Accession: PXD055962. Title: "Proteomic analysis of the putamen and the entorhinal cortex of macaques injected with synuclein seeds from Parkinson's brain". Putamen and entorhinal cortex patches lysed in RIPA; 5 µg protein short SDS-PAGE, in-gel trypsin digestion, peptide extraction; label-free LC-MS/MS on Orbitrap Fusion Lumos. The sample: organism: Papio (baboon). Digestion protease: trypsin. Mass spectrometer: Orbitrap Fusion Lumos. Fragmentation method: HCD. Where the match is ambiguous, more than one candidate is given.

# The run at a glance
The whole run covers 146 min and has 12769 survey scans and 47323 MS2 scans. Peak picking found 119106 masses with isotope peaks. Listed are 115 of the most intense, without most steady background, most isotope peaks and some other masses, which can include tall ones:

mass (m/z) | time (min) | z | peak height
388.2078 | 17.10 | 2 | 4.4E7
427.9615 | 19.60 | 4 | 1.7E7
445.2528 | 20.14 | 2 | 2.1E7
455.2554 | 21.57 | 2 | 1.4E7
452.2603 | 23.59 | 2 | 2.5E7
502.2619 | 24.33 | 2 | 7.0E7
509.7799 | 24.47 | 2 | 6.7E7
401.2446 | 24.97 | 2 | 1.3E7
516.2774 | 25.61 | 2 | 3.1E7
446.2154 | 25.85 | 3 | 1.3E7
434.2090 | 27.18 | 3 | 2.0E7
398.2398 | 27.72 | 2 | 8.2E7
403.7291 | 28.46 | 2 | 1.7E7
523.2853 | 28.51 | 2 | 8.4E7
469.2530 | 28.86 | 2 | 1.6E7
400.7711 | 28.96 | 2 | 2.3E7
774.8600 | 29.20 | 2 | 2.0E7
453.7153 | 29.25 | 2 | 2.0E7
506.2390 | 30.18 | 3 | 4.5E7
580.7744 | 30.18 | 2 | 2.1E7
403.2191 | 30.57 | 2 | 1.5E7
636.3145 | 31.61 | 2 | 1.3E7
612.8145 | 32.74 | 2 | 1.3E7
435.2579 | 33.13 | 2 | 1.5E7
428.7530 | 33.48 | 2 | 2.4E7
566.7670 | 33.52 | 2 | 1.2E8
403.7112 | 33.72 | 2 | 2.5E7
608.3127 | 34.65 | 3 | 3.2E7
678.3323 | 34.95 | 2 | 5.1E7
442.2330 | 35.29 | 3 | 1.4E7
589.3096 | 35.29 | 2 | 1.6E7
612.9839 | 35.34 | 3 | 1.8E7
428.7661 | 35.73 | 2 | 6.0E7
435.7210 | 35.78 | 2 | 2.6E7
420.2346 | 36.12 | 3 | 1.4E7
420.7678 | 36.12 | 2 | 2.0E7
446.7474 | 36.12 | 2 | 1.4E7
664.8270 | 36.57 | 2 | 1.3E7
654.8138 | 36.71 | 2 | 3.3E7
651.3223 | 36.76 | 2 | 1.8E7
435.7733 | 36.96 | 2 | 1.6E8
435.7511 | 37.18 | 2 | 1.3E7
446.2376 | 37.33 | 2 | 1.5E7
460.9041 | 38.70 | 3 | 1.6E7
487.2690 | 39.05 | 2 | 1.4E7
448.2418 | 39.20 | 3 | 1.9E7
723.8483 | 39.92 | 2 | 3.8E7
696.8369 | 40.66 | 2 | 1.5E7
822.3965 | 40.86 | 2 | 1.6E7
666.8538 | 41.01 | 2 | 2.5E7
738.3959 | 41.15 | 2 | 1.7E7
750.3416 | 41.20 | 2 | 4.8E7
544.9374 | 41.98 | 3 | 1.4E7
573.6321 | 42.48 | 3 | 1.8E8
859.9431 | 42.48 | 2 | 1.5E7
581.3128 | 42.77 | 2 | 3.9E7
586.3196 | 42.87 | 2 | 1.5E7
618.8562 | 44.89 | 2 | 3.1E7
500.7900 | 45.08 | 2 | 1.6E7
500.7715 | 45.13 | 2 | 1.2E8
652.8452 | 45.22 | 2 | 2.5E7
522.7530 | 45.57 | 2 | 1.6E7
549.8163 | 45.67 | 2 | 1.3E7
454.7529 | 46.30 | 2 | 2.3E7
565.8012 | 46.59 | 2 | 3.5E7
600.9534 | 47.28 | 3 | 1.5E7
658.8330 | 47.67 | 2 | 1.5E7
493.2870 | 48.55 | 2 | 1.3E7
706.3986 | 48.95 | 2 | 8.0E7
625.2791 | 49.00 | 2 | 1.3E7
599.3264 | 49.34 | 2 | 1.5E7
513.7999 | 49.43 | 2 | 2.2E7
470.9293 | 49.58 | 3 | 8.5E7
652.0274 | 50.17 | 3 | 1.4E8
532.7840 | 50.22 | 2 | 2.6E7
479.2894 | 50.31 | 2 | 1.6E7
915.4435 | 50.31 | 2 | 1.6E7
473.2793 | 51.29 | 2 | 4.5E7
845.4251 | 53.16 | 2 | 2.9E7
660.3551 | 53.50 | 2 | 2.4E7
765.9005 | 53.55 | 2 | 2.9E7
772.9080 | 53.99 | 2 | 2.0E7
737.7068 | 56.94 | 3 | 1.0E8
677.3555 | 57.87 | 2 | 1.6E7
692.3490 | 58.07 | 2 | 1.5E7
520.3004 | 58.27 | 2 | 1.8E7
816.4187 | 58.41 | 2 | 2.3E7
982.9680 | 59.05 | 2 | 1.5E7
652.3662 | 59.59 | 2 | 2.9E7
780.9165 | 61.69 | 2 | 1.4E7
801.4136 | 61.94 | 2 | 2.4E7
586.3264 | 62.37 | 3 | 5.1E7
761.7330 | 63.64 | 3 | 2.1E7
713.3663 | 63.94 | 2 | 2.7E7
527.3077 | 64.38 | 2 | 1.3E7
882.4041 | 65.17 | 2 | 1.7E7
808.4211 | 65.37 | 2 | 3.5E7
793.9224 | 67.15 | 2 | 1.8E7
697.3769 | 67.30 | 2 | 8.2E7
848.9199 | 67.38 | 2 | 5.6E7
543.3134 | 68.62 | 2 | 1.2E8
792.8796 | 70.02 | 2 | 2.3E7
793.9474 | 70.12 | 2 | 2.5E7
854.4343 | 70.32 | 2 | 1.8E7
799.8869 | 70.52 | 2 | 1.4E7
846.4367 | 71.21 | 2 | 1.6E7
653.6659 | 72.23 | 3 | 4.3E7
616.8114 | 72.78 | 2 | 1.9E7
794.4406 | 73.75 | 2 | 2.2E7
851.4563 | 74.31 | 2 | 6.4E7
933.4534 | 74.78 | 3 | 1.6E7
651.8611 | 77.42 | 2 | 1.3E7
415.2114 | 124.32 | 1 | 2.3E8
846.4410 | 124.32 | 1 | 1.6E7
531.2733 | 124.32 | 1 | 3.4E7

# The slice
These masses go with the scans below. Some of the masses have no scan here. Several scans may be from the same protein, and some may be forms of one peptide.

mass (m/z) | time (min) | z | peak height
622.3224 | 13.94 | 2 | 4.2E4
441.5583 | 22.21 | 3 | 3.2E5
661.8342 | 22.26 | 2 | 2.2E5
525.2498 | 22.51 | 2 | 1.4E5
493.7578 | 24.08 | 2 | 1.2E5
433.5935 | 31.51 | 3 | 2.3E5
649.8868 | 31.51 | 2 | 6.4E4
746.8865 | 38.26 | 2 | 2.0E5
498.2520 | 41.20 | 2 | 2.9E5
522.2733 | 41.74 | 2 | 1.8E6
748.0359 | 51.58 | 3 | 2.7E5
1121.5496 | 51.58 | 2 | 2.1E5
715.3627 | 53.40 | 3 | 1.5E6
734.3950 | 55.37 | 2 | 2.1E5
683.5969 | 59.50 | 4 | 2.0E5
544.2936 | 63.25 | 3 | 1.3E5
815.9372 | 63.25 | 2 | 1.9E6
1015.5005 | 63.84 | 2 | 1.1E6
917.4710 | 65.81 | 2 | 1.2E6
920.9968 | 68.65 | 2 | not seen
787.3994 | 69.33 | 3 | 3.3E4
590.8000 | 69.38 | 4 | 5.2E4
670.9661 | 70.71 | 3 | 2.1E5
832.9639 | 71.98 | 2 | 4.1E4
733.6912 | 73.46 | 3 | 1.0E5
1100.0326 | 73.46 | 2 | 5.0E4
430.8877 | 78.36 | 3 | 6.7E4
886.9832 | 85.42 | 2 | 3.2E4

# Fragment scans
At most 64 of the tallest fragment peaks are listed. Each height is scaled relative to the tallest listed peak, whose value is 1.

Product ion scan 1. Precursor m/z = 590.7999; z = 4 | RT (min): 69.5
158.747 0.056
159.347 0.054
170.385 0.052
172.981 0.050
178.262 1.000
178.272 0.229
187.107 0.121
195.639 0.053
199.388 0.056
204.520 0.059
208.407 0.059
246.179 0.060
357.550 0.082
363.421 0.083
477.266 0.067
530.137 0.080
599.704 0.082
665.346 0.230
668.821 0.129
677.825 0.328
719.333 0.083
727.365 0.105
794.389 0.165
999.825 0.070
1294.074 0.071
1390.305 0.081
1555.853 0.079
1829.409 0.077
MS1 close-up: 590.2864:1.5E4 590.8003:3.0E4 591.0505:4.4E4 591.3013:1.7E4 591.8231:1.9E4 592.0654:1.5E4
Marked peaks: 477.266 -> y_4; 665.346 -> y_6 +ST; 794.389 -> y_7 +E; 677.825 -> b_11²⁺; 727.365 -> b_12²⁺ +V; 668.821 -> b_11-H2O²⁺
Sequences that fit:
* EKLTGLHEMWEVLESTTQTK - 0.90

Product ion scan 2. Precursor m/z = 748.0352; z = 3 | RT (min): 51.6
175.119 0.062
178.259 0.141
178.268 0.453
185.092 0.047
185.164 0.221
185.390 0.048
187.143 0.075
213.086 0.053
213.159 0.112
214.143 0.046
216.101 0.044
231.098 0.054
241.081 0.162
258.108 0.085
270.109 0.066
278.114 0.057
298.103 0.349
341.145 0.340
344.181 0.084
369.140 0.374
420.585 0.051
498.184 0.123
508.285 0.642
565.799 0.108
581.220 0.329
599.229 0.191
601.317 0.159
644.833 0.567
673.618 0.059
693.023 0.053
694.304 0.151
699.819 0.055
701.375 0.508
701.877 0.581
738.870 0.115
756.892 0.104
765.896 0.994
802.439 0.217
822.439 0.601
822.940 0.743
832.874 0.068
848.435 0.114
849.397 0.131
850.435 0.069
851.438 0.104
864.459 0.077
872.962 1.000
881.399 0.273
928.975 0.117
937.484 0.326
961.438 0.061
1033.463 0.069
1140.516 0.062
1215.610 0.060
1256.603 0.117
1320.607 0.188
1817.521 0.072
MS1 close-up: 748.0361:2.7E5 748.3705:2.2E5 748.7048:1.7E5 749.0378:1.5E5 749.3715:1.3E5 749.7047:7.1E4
Marked peaks: 175.119 -> y_1 +R; 802.439 -> y_7; 508.285 -> y_9²⁺ +GR; 565.799 -> y_10²⁺ +D; 601.317 -> y_11²⁺ +A; 644.833 -> y_12²⁺ +S; 701.375 -> y_13²⁺ +L; 765.896 -> y_14²⁺ +E; 822.439 -> y_15²⁺ +L; 872.962 -> y_16²⁺ +T; 937.484 -> y_17²⁺ +E; 241.081 -> b_2 +(pyro)-QE; 298.103 -> b_3 +G; 369.140 -> b_4 +A; 498.184 -> b_5 +E; 599.229 -> b_6 +T; 756.892 -> y_14-H2O²⁺; 928.975 -> y_17-NH3²⁺; 581.220 -> b_6-H2O; 694.304 -> b_7-H2O; 213.086 -> a_2; 270.109 -> a_3; 341.145 -> a_4; 231.098 -> internal ET; 258.108 -> internal EGA; 344.181 -> internal ETL; 701.877 -> y_13²⁺ M+1; 822.940 -> y_15²⁺ M+1
Sequences that fit:
* (pyro)-QEGAETLELSADGRPVTTQTR - 0.99

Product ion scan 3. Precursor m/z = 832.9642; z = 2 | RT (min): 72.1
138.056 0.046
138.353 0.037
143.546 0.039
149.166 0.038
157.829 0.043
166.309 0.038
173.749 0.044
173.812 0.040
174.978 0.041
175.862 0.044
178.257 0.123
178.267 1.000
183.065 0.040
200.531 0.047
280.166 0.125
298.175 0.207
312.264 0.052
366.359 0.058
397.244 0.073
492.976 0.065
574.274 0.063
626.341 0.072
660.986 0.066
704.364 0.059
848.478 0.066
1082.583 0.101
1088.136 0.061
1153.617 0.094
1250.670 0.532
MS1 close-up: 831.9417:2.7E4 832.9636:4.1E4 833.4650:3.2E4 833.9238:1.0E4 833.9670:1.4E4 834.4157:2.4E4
Marked peaks: 848.478 -> y_8; 1082.583 -> y_10 +SF; 1153.617 -> y_11 +A; 1250.670 -> y_12 +P; 298.175 -> b_3-H2O; 397.244 -> b_4-H2O
Sequences that fit:
* LTTVPASFSSLSSLVR - 0.90

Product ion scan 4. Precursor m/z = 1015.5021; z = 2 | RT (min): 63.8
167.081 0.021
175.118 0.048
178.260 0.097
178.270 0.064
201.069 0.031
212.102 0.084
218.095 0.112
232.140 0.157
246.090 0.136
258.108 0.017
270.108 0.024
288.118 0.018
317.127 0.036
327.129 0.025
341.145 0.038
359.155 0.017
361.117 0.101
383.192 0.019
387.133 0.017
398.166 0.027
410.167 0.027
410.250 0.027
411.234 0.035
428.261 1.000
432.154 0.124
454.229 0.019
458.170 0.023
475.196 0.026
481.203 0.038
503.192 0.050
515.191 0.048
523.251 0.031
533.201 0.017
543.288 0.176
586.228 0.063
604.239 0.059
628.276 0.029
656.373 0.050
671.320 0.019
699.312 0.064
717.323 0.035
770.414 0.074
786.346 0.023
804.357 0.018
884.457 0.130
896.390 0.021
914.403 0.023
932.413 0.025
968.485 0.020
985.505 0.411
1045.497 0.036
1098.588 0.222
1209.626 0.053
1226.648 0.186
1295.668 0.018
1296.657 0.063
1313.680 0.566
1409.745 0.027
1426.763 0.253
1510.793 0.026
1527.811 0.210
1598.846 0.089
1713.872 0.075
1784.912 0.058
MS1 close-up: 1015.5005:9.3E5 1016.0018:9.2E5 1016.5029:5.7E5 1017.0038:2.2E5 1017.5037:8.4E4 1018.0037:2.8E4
Marked peaks: 175.118 -> y_1 +R; 232.140 -> y_2 +G; 428.261 -> y_4 +PV; 543.288 -> y_5 +D; 656.373 -> y_6 +I; 770.414 -> y_7 +N; 884.457 -> y_8 +N; 985.505 -> y_9 +T; 1098.588 -> y_10 +I; 1226.648 -> y_11 +Q; 1313.680 -> y_12 +S; 1426.763 -> y_13 +L; 1527.811 -> y_14 +T; 1598.846 -> y_15 +A; 1713.872 -> y_16 +D; 1784.912 -> y_17 +A; 246.090 -> b_2 +AC(pam); 317.127 -> b_3 +A; 432.154 -> b_4 +D; 503.192 -> b_5 +A; 604.239 -> b_6 +T; 717.323 -> b_7 +L; 804.357 -> b_8 +S; 932.413 -> b_9 +Q; 1045.497 -> b_10 +I; 410.250 -> y_4-H2O; 411.234 -> y_4-NH3; 968.485 -> y_9-NH3; 1209.626 -> y_11-NH3; 1295.668 -> y_12-H2O; 1296.657 -> y_12-NH3; 1409.745 -> y_13-NH3; 1510.793 -> y_14-NH3; 586.228 -> b_6-H2O; 699.312 -> b_7-H2O; 786.346 -> b_8-H2O; 914.403 -> b_9-H2O; 218.095 -> a_2; 475.196 -> a_5; 258.108 -> internal ADA; 270.108 -> internal DAT-H2O; 288.118 -> internal DAT; 359.155 -> internal ADAT; 361.117 -> internal C(pam)AD
Sequences that fit:
* AC(pam)ADATLSQITNNIDPVGR - 0.75

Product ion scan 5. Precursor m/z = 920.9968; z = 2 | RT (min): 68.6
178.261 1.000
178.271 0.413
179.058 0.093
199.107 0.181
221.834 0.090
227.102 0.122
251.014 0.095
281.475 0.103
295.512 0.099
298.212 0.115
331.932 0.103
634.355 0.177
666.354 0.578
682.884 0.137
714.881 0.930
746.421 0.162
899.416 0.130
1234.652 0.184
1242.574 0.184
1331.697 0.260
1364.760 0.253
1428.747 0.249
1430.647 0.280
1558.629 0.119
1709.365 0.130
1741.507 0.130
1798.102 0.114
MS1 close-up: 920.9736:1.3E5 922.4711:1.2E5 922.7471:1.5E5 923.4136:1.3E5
Marked peaks: 746.421 -> y_6; 1234.652 -> y_10; 1331.697 -> y_11 +P; 666.354 -> y_11²⁺; 1428.747 -> y_12 +P; 714.881 -> y_12²⁺; 634.355 -> y_11-CH4SO²⁺; 1364.760 -> y_12-CH4SO; 682.884 -> y_12-CH4SO²⁺
Sequences that fit:
* TLPTPPPEVYPTM(ox)LLR - 0.90

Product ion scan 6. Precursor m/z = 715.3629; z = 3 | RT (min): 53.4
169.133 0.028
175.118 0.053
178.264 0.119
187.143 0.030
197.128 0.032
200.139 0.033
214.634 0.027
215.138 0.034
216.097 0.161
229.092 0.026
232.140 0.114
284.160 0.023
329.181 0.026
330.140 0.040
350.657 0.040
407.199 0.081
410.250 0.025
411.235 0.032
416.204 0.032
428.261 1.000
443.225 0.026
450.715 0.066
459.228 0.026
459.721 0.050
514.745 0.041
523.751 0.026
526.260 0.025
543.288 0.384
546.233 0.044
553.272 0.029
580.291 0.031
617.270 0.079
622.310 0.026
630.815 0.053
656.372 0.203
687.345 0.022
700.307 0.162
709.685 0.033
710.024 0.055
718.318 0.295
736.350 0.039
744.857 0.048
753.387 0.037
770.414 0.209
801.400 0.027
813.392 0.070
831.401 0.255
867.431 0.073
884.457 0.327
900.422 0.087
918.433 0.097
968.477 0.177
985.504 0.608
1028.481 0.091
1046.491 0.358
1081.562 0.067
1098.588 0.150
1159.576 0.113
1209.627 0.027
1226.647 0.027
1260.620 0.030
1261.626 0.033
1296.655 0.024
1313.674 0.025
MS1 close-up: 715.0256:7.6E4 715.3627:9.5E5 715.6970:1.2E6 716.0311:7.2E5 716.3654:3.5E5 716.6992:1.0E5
Marked peaks: 175.118 -> y_1 +R; 232.140 -> y_2 +G; 428.261 -> y_4 +PV; 214.634 -> y_4²⁺; 543.288 -> y_5 +D; 656.372 -> y_6 +I; 770.414 -> y_7 +N; 884.457 -> y_8 +N; 985.504 -> y_9 +T; 1098.588 -> y_10 +I; 1226.647 -> y_11 +Q; 1313.674 -> y_12 +S; 200.139 -> b_2 +KA; 546.233 -> b_5 +C(cam)AD; 617.270 -> b_6 +A; 718.318 -> b_7 +T; 831.401 -> b_8 +L; 416.204 -> b_8²⁺; 918.433 -> b_9 +S; 459.721 -> b_9²⁺; 1046.491 -> b_10 +Q; 523.751 -> b_10²⁺; 1159.576 -> b_11 +I; 580.291 -> b_11²⁺; 1260.620 -> b_12 +T; 630.815 -> b_12²⁺; 744.857 -> b_14²⁺ +NN; 801.400 -> b_15²⁺ +I; 410.250 -> y_4-H2O; 411.235 -> y_4-NH3; 526.260 -> y_5-NH3; 753.387 -> y_7-NH3; 867.431 -> y_8-NH3; 968.477 -> y_9-NH3; 1081.562 -> y_10-NH3; 1209.627 -> y_11-NH3; 1296.655 -> y_12-NH3; 700.307 -> b_7-H2O; 350.657 -> b_7-H2O²⁺; 813.392 -> b_8-H2O; 407.199 -> b_8-H2O²⁺; 900.422 -> b_9-H2O; 450.715 -> b_9-H2O²⁺; 1028.481 -> b_10-H2O; 514.745 -> b_10-H2O²⁺; 736.350 -> b_14-NH3²⁺; 709.685 -> prec-NH3³⁺; 169.133 -> internal PV-CO; 187.143 -> internal TL-CO; 197.128 -> internal PV; 215.138 -> internal TL; 216.097 -> internal SQ; 229.092 -> internal NN; 329.181 -> internal LSQ; 330.140 -> internal TNN; 443.225 -> internal ITNN; 710.024 -> prec-NH3³⁺ M+1; 1261.626 -> b_12 M+1
Sequences that fit:
* KAC(cam)ADATLSQITNNIDPVGR - 0.99

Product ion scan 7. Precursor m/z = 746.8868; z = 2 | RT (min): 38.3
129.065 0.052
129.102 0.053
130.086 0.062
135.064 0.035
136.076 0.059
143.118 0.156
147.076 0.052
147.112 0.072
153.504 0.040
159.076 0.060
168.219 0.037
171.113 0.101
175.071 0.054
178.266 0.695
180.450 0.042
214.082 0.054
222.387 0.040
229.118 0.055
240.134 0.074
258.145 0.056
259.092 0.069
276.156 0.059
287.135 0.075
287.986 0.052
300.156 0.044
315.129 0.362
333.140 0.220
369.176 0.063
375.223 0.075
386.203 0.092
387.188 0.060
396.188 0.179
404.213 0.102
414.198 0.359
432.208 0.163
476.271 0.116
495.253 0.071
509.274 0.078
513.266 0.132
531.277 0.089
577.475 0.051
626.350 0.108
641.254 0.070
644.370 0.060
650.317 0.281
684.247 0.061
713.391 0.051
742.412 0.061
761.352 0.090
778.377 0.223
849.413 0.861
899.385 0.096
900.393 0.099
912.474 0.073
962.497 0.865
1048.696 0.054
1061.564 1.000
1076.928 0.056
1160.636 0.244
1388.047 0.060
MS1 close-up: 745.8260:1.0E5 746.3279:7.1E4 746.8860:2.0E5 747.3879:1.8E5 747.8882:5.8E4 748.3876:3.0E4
Marked peaks: 147.112 -> y_1 +K; 276.156 -> y_2 +E; 375.223 -> y_3 +V; 476.271 -> y_4 +T; 650.317 -> y_5 +C(pam); 778.377 -> y_6 +Q; 849.413 -> y_7 +A; 962.497 -> y_8 +L; 1061.564 -> y_9 +V; 1160.636 -> y_10 +V; 175.071 -> b_2 +SS; 333.140 -> b_4 +GT; 432.208 -> b_5 +V; 531.277 -> b_6 +V; 129.102 -> y_1-H2O; 130.086 -> y_1-NH3; 258.145 -> y_2-H2O; 761.352 -> y_6-NH3; 214.082 -> b_3-H2O; 315.129 -> b_4-H2O; 414.198 -> b_5-H2O; 513.266 -> b_6-H2O; 626.350 -> b_7-H2O; 147.076 -> a_2; 404.213 -> a_5; 159.076 -> internal GT; 229.118 -> internal VE
Sequences that fit:
* SSGTVVLAQC(pam)TVEK - 0.90

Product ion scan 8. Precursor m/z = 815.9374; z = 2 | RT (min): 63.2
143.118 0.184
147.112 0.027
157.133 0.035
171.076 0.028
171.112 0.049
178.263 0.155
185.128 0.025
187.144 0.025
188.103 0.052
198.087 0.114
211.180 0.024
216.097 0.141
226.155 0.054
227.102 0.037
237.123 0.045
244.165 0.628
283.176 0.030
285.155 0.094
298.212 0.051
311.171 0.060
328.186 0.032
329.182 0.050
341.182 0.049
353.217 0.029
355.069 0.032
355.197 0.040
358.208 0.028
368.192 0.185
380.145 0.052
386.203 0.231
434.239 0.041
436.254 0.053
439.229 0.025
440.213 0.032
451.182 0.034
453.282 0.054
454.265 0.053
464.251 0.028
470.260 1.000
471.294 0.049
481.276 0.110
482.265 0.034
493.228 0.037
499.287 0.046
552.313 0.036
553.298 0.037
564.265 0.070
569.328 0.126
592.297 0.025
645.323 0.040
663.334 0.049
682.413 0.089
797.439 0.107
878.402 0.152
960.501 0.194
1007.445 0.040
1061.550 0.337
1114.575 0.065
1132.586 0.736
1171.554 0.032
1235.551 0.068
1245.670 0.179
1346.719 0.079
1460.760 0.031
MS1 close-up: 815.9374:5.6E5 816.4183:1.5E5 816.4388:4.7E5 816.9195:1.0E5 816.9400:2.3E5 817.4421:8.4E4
Marked peaks: 147.112 -> y_1 +K; 244.165 -> y_2 +P; 470.260 -> y_4 +PE; 569.328 -> y_5 +V; 682.413 -> y_6 +L; 797.439 -> y_7 +D; 960.501 -> y_8 +Y; 1061.550 -> y_9 +T; 1132.586 -> y_10 +A; 1245.670 -> y_11 +L; 1346.719 -> y_12 +T; 1460.760 -> y_13 +N; 171.112 -> b_2 +GI; 285.155 -> b_3 +N; 386.203 -> b_4 +T; 499.287 -> b_5 +L; 226.155 -> y_2-H2O; 355.197 -> y_3-H2O; 1114.575 -> y_10-H2O; 368.192 -> b_4-H2O; 481.276 -> b_5-H2O; 482.265 -> b_5-NH3; 552.313 -> b_6-H2O; 553.298 -> b_6-NH3; 143.118 -> a_2; 358.208 -> a_4; 471.294 -> a_5; 188.103 -> internal NT-CO; 198.087 -> internal NT-H2O; 216.097 -> internal NT; 227.102 -> internal PE; 311.171 -> internal INT-H2O; 328.186 -> internal DLV; 329.182 -> internal INT; 380.145 -> internal TYD; 451.182 -> internal ATYD; 493.228 -> internal TYDL
Sequences that fit:
* GINTLATYDLVPEPK - 0.99
Looks chimeric with: AILVDLEPGTM(ox)DSVR [z=2] - 185.128 -> b_2; 298.212 -> b_3; 878.402 -> y_8; 1007.445 -> y_9; 1235.551 -> y_11

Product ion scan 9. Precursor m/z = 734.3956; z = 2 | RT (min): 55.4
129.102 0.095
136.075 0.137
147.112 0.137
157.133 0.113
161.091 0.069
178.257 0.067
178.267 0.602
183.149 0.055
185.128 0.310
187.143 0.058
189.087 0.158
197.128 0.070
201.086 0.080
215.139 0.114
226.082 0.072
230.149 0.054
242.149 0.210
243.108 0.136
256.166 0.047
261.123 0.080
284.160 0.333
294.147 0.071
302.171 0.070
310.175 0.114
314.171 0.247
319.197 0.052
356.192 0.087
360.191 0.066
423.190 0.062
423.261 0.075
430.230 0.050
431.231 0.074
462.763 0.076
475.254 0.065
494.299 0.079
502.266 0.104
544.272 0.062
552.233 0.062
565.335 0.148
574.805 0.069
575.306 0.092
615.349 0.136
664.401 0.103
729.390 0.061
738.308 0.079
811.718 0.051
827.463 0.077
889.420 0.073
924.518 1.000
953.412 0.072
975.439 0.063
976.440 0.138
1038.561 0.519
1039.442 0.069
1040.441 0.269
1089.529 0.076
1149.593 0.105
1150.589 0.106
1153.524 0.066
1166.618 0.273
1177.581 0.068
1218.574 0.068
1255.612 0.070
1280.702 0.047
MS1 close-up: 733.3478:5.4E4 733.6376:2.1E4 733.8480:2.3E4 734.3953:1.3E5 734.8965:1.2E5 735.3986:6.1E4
Marked peaks: 147.112 -> y_1 +K; 310.175 -> y_2 +Y; 423.261 -> y_3 +L; 494.299 -> y_4 +A; 565.335 -> y_5 +A; 664.401 -> y_6 +V; 827.463 -> y_7 +Y; 924.518 -> y_8 +P; 462.763 -> y_8²⁺; 1038.561 -> y_9 +N; 1166.618 -> y_10 +Q; 189.087 -> b_2 +ST; 302.171 -> b_3 +I; 430.230 -> b_4 +Q; 544.272 -> b_5 +N; 129.102 -> y_1-H2O; 1149.593 -> y_10-NH3; 575.306 -> y_10-NH3²⁺; 284.160 -> b_3-H2O; 161.091 -> a_2; 187.143 -> internal TI-CO; 197.128 -> internal TI-H2O; 215.139 -> internal TI; 242.149 -> internal IQ; 243.108 -> internal QN; 256.166 -> internal AAL; 261.123 -> internal PY; 356.192 -> internal IQN; 360.191 -> internal PYV; 431.231 -> internal PYVA; 502.266 -> internal PYVAA; 615.349 -> internal PYVAAL; 136.075 -> Y immonium; 1150.589 -> y_10-NH3 M+1
Sequences that fit:
* STIQNPYVAALYK - 0.99
Looks chimeric with: LAEISDVWEEM(ox)K [z=2] - 185.128 -> b_2; 294.147 -> y_2; 314.171 -> b_3; 423.190 -> y_3; 552.233 -> y_4; 738.308 -> y_5; 1039.442 -> y_8

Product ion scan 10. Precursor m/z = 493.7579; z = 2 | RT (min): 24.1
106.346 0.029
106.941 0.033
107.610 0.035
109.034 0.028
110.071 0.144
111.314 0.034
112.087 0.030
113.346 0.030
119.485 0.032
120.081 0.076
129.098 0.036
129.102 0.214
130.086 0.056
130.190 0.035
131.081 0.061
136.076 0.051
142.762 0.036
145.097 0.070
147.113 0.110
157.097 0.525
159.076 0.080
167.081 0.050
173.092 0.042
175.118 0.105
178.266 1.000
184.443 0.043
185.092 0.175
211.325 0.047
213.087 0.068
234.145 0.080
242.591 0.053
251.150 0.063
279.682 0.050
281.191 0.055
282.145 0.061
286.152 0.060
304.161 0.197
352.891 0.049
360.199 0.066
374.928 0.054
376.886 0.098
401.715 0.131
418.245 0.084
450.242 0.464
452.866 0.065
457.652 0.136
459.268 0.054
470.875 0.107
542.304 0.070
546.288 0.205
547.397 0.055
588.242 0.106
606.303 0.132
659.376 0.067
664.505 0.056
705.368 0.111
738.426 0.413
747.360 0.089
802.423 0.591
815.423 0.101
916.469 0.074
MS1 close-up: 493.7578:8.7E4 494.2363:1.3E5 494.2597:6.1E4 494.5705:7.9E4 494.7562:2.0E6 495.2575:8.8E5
Marked peaks: 175.118 -> y_1 +R; 360.199 -> y_4 +AGG; 459.268 -> y_5 +V; 606.303 -> y_6 +M(ox); 705.368 -> y_7 +V; 802.423 -> y_8 +P; 401.715 -> y_8²⁺; 450.242 -> y_9²⁺ +P; 185.092 -> b_2 +SP; 282.145 -> b_3 +P; 542.304 -> y_6-CH4SO; 738.426 -> y_8-CH4SO; 418.245 -> y_9-CH4SO²⁺; 167.081 -> b_2-H2O; 157.097 -> a_2; 112.087 -> R-NH3 immonium
Sequences that fit:
* SPPVM(ox)VAGGR - 0.99

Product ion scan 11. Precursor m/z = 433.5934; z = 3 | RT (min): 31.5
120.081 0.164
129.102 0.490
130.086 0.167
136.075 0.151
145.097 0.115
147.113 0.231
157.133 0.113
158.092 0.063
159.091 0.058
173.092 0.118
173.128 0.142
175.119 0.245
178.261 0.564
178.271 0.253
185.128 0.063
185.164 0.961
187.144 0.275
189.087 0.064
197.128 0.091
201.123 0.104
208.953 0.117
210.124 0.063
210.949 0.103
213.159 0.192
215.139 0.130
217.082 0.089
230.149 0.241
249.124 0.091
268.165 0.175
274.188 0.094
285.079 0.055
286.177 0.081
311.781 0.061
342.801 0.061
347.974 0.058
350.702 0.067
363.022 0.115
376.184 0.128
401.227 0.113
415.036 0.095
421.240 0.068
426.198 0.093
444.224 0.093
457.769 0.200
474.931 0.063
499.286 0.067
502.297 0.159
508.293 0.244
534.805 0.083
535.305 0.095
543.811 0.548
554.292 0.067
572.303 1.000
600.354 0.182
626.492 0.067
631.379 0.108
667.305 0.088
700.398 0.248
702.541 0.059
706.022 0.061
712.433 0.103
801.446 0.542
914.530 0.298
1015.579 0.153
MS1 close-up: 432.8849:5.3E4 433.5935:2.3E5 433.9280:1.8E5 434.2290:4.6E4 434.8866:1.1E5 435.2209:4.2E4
Marked peaks: 147.113 -> y_1 +K; 376.184 -> y_4 +GGD; 572.303 -> y_6 +PV; 700.398 -> y_7 +K; 350.702 -> y_7²⁺; 801.446 -> y_8 +T; 401.227 -> y_8²⁺; 914.530 -> y_9 +L; 457.769 -> y_9²⁺; 1015.579 -> y_10 +T; 508.293 -> y_10²⁺; 543.811 -> y_11²⁺ +A; 600.354 -> y_12²⁺ +L; 213.159 -> b_2 +VL; 129.102 -> y_1-H2O; 130.086 -> y_1-NH3; 554.292 -> y_6-H2O; 499.286 -> y_10-H2O²⁺; 534.805 -> y_11-H2O²⁺; 185.164 -> a_2; 145.097 -> internal AT-CO; 157.133 -> internal LA-CO; 173.092 -> internal AT; 185.128 -> internal LA; 187.144 -> internal TL-CO; 197.128 -> internal PV; 215.139 -> internal TL; 230.149 -> internal TK; 268.165 -> internal LAT-H2O; 286.177 -> internal LAT; 426.198 -> internal PVGGD; 535.305 -> y_11-H2O²⁺ M+1
Sequences that fit:
* VLATLTKPVGGDK - 0.99

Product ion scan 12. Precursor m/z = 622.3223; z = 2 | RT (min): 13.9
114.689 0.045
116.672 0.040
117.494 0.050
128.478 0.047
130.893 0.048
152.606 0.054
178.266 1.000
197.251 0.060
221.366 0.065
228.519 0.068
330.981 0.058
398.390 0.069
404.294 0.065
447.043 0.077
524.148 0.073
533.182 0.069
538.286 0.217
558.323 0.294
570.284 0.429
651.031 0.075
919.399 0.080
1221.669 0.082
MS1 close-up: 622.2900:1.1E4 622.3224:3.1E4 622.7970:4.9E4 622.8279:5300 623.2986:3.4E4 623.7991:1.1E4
Marked peaks: 558.323 -> y_5
Sequences that fit:
* APWSMILESLP - 0.60

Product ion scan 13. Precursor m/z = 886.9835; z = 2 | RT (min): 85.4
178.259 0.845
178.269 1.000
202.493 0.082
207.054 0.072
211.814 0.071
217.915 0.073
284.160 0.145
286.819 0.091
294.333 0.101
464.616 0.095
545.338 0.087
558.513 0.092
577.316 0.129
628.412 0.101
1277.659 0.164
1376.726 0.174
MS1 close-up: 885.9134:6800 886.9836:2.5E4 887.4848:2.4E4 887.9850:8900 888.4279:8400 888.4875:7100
Marked peaks: 577.316 -> y_4; 1277.659 -> y_11; 1376.726 -> y_12 +V
Sequences that fit:
* IPSVVTGTDVVQWLMK - 0.60

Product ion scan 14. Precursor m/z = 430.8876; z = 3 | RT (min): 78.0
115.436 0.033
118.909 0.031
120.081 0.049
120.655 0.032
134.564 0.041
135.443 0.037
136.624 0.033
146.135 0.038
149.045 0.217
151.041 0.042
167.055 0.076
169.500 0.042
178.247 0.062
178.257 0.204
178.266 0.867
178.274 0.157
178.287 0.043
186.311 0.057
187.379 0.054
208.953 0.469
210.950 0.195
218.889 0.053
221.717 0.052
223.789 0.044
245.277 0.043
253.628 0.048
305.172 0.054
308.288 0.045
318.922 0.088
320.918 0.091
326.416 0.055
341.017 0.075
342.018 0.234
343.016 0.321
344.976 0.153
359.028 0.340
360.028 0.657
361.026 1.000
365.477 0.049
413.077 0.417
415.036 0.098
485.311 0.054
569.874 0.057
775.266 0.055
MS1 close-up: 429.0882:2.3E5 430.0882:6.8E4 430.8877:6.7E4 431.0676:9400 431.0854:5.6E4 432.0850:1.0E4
Marked peaks: nothing assigned
Sequences that fit: unassigned

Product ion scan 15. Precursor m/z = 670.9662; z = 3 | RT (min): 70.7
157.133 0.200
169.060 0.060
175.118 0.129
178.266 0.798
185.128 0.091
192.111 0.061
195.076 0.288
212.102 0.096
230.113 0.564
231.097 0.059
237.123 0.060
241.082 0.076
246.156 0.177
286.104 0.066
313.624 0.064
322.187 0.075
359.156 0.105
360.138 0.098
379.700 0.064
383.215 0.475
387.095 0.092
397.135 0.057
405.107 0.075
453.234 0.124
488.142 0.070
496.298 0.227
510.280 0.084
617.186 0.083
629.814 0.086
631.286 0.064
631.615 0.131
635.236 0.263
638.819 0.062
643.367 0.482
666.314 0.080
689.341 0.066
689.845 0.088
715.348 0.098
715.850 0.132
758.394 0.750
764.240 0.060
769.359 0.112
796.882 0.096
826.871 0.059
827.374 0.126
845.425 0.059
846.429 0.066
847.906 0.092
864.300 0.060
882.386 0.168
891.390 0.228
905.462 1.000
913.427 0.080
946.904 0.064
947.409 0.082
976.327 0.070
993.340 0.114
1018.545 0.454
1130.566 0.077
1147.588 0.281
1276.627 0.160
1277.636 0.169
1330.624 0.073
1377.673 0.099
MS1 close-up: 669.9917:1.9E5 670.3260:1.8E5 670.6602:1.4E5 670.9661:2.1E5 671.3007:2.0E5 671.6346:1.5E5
Marked peaks: 175.118 -> y_1 +R; 246.156 -> y_2 +A; 383.215 -> y_3 +H; 192.111 -> y_3²⁺; 496.298 -> y_4 +L; 643.367 -> y_5 +F; 322.187 -> y_5²⁺; 758.394 -> y_6 +D; 379.700 -> y_6²⁺; 905.462 -> y_7 +F; 453.234 -> y_7²⁺; 1018.545 -> y_8 +L; 1147.588 -> y_9 +E; 1276.627 -> y_10 +E; 638.819 -> y_10²⁺; 1377.673 -> y_11 +T; 689.341 -> y_11²⁺; 769.359 -> y_12²⁺ +C(cam); 826.871 -> y_13²⁺ +D; 891.390 -> y_14²⁺ +E; 230.113 -> b_2 +TQ; 359.156 -> b_3 +E; 864.300 -> b_7; 993.340 -> b_8 +E; 1130.566 -> y_9-NH3; 629.814 -> y_10-H2O²⁺; 882.386 -> y_14-H2O²⁺; 946.904 -> y_15-NH3²⁺; 212.102 -> b_2-H2O; 617.186 -> b_5-NH3; 976.327 -> b_8-NH3; 231.097 -> internal TE; 360.138 -> internal TEE; 387.095 -> internal EDC(cam)-H2O; 405.107 -> internal EDC(cam); 689.845 -> y_11²⁺ M+1; 947.409 -> y_15-NH3²⁺ M+1; 1277.636 -> y_10 M+1
Sequences that fit:
* TQEDC(cam)TEELFDFLHAR - 0.99

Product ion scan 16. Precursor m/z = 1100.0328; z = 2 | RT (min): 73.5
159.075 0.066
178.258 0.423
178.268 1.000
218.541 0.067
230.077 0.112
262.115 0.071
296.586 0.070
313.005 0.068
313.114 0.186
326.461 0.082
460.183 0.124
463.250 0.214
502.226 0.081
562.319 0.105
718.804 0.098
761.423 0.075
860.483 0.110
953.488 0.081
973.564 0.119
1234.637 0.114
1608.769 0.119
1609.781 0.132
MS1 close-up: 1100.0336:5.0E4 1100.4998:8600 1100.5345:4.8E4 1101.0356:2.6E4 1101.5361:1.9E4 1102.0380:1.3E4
Marked peaks: 463.250 -> y_4; 562.319 -> y_5 +V; 860.483 -> y_8 +GQI; 973.564 -> y_9 +L; 1234.637 -> y_11 +C(cam)T; 230.077 -> b_2 +ND; 313.114 -> b_3-H2O; 460.183 -> b_4-H2O
Sequences that fit:
* NDTFLGSTEC(cam)TLGQIVSQTK - 0.90

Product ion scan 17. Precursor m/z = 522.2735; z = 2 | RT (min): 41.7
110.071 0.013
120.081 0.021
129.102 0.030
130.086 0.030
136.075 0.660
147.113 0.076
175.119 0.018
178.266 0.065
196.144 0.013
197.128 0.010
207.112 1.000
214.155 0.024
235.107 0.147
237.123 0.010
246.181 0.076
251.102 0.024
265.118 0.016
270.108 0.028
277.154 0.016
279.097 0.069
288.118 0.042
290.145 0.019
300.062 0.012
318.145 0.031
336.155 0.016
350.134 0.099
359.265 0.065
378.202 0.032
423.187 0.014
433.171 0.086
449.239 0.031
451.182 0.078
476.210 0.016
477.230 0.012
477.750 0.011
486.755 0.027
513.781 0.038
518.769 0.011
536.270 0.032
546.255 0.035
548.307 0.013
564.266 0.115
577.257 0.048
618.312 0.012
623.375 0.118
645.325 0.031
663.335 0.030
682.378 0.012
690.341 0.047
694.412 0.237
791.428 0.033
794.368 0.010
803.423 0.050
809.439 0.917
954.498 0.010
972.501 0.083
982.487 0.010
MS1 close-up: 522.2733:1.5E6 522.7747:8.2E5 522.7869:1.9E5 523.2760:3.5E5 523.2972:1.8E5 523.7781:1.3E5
Marked peaks: 147.113 -> y_1 +K; 246.181 -> y_2 +V; 359.265 -> y_3 +L; 623.375 -> y_5 +TY; 694.412 -> y_6 +A; 809.439 -> y_7 +D; 972.501 -> y_8 +Y; 486.755 -> y_8²⁺; 235.107 -> b_2 +AY; 350.134 -> b_3 +D; 129.102 -> y_1-H2O; 130.086 -> y_1-NH3; 791.428 -> y_7-H2O; 954.498 -> y_8-H2O; 477.750 -> y_8-H2O²⁺; 207.112 -> a_2; 237.123 -> internal TY-CO; 251.102 -> internal YD-CO; 265.118 -> internal TY; 270.108 -> internal DAT-H2O; 277.154 -> internal YL; 279.097 -> internal YD; 288.118 -> internal DAT; 318.145 -> internal ATY-H2O; 336.155 -> internal ATY; 378.202 -> internal TYL; 449.239 -> internal ATYL; 451.182 -> internal YDAT; 136.075 -> Y immonium
Sequences that fit:
* AYDATYLVK - 0.99
Looks chimeric with: QLLLTADDR [z=2] - 175.119 -> y_1; 290.145 -> y_2; 476.210 -> y_4; 577.257 -> y_5; 690.341 -> y_6; 803.423 -> y_7

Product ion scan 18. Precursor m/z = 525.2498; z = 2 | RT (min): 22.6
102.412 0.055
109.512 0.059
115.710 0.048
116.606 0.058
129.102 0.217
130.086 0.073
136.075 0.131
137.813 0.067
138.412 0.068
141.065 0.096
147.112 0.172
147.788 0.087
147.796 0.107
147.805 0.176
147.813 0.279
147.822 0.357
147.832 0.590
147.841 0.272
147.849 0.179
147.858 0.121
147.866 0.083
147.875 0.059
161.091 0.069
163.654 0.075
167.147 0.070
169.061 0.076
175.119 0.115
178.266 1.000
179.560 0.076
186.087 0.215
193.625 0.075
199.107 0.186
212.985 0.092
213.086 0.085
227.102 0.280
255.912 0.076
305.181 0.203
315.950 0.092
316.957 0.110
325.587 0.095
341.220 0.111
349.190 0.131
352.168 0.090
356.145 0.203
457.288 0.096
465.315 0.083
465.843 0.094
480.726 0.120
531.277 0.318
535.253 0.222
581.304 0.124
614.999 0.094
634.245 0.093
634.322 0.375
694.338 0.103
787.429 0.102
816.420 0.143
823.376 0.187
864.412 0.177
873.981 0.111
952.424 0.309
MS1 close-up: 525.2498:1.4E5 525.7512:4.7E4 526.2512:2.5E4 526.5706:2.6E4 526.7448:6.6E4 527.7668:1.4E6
Marked peaks: 147.112 -> y_1 +K; 349.190 -> y_3 +MA; 535.253 -> y_5 +GE; 634.322 -> y_6 +V; 864.412 -> y_8 +TE; 186.087 -> b_2 +AN; 129.102 -> y_1-H2O; 130.086 -> y_1-NH3; 480.726 -> y_9-H2O²⁺; 169.061 -> b_2-NH3
Sequences that fit:
* ANTEVGEMAK - 0.99

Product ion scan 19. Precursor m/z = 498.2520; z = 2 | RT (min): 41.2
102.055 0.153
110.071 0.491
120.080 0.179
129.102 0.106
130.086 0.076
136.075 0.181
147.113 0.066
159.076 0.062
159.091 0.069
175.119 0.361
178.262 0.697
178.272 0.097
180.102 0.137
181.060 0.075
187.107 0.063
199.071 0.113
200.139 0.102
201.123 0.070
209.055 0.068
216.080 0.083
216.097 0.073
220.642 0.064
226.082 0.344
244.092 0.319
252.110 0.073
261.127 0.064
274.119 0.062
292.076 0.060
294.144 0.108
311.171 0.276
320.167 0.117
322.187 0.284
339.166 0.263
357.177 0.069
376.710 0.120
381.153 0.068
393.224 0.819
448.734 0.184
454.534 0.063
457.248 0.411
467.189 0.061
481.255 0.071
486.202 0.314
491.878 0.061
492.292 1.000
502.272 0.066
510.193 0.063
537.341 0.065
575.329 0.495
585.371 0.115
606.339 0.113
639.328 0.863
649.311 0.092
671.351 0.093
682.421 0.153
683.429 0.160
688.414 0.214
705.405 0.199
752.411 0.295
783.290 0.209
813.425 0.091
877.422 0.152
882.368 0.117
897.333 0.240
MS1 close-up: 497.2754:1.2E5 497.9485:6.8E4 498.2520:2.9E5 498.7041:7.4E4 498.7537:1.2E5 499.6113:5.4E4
Marked peaks: 175.119 -> y_1 +R; 322.187 -> y_2 +F; 393.224 -> y_3 +A; 492.292 -> y_4 +V; 639.328 -> y_5 +M(ox); 320.167 -> y_5²⁺; 752.411 -> y_6 +I; 376.710 -> y_6²⁺; 244.092 -> b_2 +EN; 357.177 -> b_3 +I; 575.329 -> y_5-CH4SO; 688.414 -> y_6-CH4SO; 226.082 -> b_2-H2O; 339.166 -> b_3-H2O; 486.202 -> b_4-H2O; 102.055 -> a_1; 216.097 -> a_2; 261.127 -> internal IM(ox); 120.080 -> F immonium
Sequences that fit:
* ENIM(ox)VAFR - 0.99

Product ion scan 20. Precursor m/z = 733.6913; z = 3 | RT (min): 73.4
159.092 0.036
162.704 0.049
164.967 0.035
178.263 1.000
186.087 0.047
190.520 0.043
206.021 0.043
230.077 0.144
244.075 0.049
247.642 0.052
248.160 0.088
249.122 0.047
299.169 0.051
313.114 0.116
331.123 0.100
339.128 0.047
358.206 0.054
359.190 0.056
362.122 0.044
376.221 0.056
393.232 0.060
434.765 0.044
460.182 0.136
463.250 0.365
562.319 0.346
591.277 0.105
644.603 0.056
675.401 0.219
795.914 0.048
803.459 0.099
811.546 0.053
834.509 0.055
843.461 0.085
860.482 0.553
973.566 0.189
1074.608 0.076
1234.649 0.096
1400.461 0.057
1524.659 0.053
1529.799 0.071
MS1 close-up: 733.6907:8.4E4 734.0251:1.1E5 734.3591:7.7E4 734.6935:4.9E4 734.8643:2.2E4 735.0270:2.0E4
The same neutral mass as scan 16, at another charge and at about the same time. Recurring here: that scan's b_2, y_4, y_5, y_8, y_9 and y_11.
Marked peaks: 248.160 -> y_2 +TK; 376.221 -> y_3 +Q; 463.250 -> y_4 +S; 562.319 -> y_5 +V; 675.401 -> y_6 +I; 803.459 -> y_7 +Q; 860.482 -> y_8 +G; 973.566 -> y_9 +L; 1074.608 -> y_10 +T; 1234.649 -> y_11 +C(cam); 230.077 -> b_2 +ND; 331.123 -> b_3 +T; 591.277 -> b_5 +FL; 1524.659 -> b_14; 358.206 -> y_3-H2O; 359.190 -> y_3-NH3; 393.232 -> y_7-H2O²⁺; 843.461 -> y_8-NH3; 313.114 -> b_3-H2O; 460.182 -> b_4-H2O; 186.087 -> internal GQ; 249.122 -> internal TF; 299.169 -> internal LGQ
Sequences that fit:
* NDTFLGSTEC(cam)TLGQIVSQTK - 0.99

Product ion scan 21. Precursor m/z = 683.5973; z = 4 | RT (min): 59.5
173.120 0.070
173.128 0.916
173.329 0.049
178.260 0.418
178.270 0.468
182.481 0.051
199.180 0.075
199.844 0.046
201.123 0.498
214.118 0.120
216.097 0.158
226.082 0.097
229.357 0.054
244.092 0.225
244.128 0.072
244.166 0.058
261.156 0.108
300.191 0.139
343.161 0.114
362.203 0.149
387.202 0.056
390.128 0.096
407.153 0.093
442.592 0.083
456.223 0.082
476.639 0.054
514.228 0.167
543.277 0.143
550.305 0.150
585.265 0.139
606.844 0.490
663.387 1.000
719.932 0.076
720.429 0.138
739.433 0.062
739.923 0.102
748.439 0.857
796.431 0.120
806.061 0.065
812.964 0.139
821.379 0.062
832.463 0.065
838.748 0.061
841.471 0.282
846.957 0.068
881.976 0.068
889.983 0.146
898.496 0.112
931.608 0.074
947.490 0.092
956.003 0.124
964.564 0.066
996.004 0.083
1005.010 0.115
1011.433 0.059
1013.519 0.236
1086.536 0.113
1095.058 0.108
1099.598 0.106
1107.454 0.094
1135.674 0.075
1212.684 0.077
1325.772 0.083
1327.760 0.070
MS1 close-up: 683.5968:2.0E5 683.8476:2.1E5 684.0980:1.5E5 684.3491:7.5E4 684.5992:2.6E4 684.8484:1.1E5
Marked peaks: 261.156 -> y_2 +NK; 362.203 -> y_3 +T; 796.431 -> y_7; 1099.598 -> y_9 +FR; 550.305 -> y_9²⁺; 1212.684 -> y_10 +L; 606.844 -> y_10²⁺; 1325.772 -> y_11 +I; 663.387 -> y_11²⁺; 442.592 -> y_11³⁺; 719.932 -> y_12²⁺ +I; 748.439 -> y_13²⁺ +G; 812.964 -> y_14²⁺ +E; 841.471 -> y_15²⁺ +G; 898.496 -> y_16²⁺ +N; 956.003 -> y_17²⁺ +D; 1013.519 -> y_18²⁺ +D; 1095.058 -> y_19²⁺ +Y; 201.123 -> b_2 +SL; 300.191 -> b_3 +V; 543.277 -> b_5 +NE; 1107.454 -> b_10; 244.128 -> y_2-NH3; 739.433 -> y_13-H2O²⁺; 739.923 -> y_13-NH3²⁺; 832.463 -> y_15-H2O²⁺; 889.983 -> y_16-NH3²⁺; 947.490 -> y_17-NH3²⁺; 1005.010 -> y_18-NH3²⁺; 1086.536 -> y_19-NH3²⁺; 173.128 -> a_2; 214.118 -> internal VN; 216.097 -> internal TN; 226.082 -> internal NE-H2O; 244.092 -> internal NE; 343.161 -> internal VNE; 407.153 -> internal NEY
Sequences that fit:
* SLVNEYDDNGEGIILFRPSHLTNK - 0.99

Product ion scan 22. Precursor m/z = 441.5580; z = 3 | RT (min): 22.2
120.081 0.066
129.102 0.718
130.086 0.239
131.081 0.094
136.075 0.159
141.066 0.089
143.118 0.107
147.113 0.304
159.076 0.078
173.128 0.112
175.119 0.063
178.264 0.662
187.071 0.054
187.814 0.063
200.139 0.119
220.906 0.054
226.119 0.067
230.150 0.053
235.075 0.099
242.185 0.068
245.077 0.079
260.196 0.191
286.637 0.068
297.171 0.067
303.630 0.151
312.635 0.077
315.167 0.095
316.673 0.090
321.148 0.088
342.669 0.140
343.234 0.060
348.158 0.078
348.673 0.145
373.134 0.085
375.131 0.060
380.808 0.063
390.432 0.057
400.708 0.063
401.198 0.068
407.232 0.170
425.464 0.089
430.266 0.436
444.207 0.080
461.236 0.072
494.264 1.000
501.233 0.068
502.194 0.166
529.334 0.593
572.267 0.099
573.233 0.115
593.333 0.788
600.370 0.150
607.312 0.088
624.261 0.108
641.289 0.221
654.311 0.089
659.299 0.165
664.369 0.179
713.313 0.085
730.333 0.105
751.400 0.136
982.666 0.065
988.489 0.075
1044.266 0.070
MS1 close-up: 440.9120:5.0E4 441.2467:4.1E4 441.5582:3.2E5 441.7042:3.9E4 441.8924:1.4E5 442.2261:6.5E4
Marked peaks: 147.113 -> y_1 +K; 260.196 -> y_2 +L; 407.232 -> y_3 +M(ox); 494.264 -> y_4 +S; 593.333 -> y_5 +V; 297.171 -> y_5²⁺; 664.369 -> y_6 +A; 751.400 -> y_7 +S; 200.139 -> b_2 +AK; 315.167 -> b_3 +D; 444.207 -> b_4 +E; 572.267 -> b_5 +Q; 286.637 -> b_5²⁺; 659.299 -> b_6 +S; 730.333 -> b_7 +A; 129.102 -> y_1-H2O; 130.086 -> y_1-NH3; 242.185 -> y_2-H2O; 343.234 -> y_3-CH4SO; 430.266 -> y_4-CH4SO; 529.334 -> y_5-CH4SO; 600.370 -> y_6-CH4SO; 641.289 -> b_6-H2O; 321.148 -> b_6-H2O²⁺; 713.313 -> b_7-NH3; 131.081 -> internal SA-CO; 141.066 -> internal SA-H2O; 159.076 -> internal SA; 235.075 -> internal SM(ox); 245.077 -> internal DE; 348.158 -> internal SM(ox)L; 373.134 -> internal DEQ; 501.233 -> internal KDEQ
Sequences that fit:
* AKDEQSAVSM(ox)LK - 0.99

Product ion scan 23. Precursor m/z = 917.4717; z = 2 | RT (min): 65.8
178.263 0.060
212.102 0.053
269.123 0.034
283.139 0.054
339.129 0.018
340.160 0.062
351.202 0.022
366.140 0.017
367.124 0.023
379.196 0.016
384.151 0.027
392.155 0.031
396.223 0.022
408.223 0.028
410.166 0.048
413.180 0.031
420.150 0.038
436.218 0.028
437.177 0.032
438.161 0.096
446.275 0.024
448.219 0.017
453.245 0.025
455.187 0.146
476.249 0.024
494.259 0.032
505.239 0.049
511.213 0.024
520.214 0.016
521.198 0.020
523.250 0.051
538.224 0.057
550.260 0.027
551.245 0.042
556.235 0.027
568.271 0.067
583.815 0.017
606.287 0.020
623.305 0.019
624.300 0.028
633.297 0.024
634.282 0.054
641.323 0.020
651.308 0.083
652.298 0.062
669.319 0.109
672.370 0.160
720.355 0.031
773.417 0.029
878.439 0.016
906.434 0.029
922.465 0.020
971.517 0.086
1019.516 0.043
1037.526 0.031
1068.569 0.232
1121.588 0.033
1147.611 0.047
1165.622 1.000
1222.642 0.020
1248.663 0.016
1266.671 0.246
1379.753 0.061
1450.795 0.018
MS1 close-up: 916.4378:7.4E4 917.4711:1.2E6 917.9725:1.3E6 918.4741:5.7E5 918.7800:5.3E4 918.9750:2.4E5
Marked peaks: 446.275 -> y_3 +WIK; 672.370 -> y_5 +PE; 773.417 -> y_6 +T; 971.517 -> y_8 +PT; 1068.569 -> y_9 +P; 1165.622 -> y_10 +P; 1266.671 -> y_11 +T; 1379.753 -> y_12 +L; 1450.795 -> y_13 +A; 384.151 -> b_4; 455.187 -> b_5 +A; 568.271 -> b_6 +L; 669.319 -> b_7 +T; 1147.611 -> y_10-H2O; 1248.663 -> y_11-H2O; 366.140 -> b_4-H2O; 367.124 -> b_4-NH3; 437.177 -> b_5-H2O; 438.161 -> b_5-NH3; 550.260 -> b_6-H2O; 551.245 -> b_6-NH3; 651.308 -> b_7-H2O; 652.298 -> b_7-NH3; 641.323 -> a_7; 212.102 -> internal PN; 269.123 -> internal GPN; 283.139 -> internal PNA; 340.160 -> internal GPNA; 396.223 -> internal PNAL; 413.180 -> internal PEW; 494.259 -> internal PPPTT; 623.305 -> internal PPTTPE
Sequences that fit:
* DGPNALTPPPTTPEWIK - 0.99

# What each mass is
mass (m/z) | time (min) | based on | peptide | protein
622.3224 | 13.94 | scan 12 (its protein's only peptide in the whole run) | APWSMILESLP (uncertain) | RFX3, if the peptide is right (rests on one peptide)
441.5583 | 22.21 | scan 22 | AKDEQSAVSM(ox)LK | SPTBN1
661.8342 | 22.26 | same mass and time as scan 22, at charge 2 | AKDEQSAVSM(ox)LK | SPTBN1
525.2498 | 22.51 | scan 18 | ANTEVGEMAK | AK4
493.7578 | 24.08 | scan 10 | SPPVM(ox)VAGGR | FLOT1
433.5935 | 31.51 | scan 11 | VLATLTKPVGGDK | 60S ribosomal protein L6 (A0A8I5NYD9)
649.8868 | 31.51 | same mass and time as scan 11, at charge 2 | VLATLTKPVGGDK | 60S ribosomal protein L6 (A0A8I5NYD9)
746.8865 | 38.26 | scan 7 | SSGTVVLAQC(pam)TVEK | CPNE6
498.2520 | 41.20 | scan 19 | ENIM(ox)VAFR | CHST9
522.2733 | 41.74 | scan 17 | AYDATYLVK | ESD
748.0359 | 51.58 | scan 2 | (pyro)-QEGAETLELSADGRPVTTQTR | SLC17A7
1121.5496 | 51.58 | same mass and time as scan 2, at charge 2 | (pyro)-QEGAETLELSADGRPVTTQTR | SLC17A7
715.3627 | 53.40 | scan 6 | KAC(cam)ADATLSQITNNIDPVGR | GNB1
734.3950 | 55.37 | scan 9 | STIQNPYVAALYK | PLPP3
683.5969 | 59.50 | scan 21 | SLVNEYDDNGEGIILFRPSHLTNK | PDIA3
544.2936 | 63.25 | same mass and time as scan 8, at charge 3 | GINTLATYDLVPEPK | COX5A
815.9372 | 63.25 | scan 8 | GINTLATYDLVPEPK | COX5A
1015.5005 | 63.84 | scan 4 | AC(pam)ADATLSQITNNIDPVGR (uncertain) | GNB1, if the peptide is right
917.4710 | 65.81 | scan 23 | DGPNALTPPPTTPEWIK | ATP1A1
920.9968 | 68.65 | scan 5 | TLPTPPPEVYPTM(ox)LLR | glutathione transferase (A0A2I3MAK1)
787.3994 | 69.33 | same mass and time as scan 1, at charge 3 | EKLTGLHEMWEVLESTTQTK | SPTBN1
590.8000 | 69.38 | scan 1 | EKLTGLHEMWEVLESTTQTK | SPTBN1
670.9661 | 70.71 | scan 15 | TQEDC(cam)TEELFDFLHAR | FAAH
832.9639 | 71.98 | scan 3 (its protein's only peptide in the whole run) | LTTVPASFSSLSSLVR | LRRC40 (rests on one peptide)
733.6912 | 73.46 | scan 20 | NDTFLGSTEC(cam)TLGQIVSQTK | CPNE6
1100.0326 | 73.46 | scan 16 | NDTFLGSTEC(cam)TLGQIVSQTK | CPNE6
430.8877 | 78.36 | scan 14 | unknown | -
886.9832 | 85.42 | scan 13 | IPSVVTGTDVVQWLMK (uncertain) | RGS6, if the peptide is right

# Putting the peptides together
- Scans 1 and 22: 2 peptides of Spectrin beta chain (SPTBN1, A0A096NAR9, Papio anubis). These scans cover residues 1353-1372 and 1621-1632 of its 2364 residues.
- Scans 7, 16 and 20: 2 peptides of Copine-6 (CPNE6, A0A2I3MXI4, Papio anubis). These scans cover residues 158-177 and 333-346 of its 612 residues.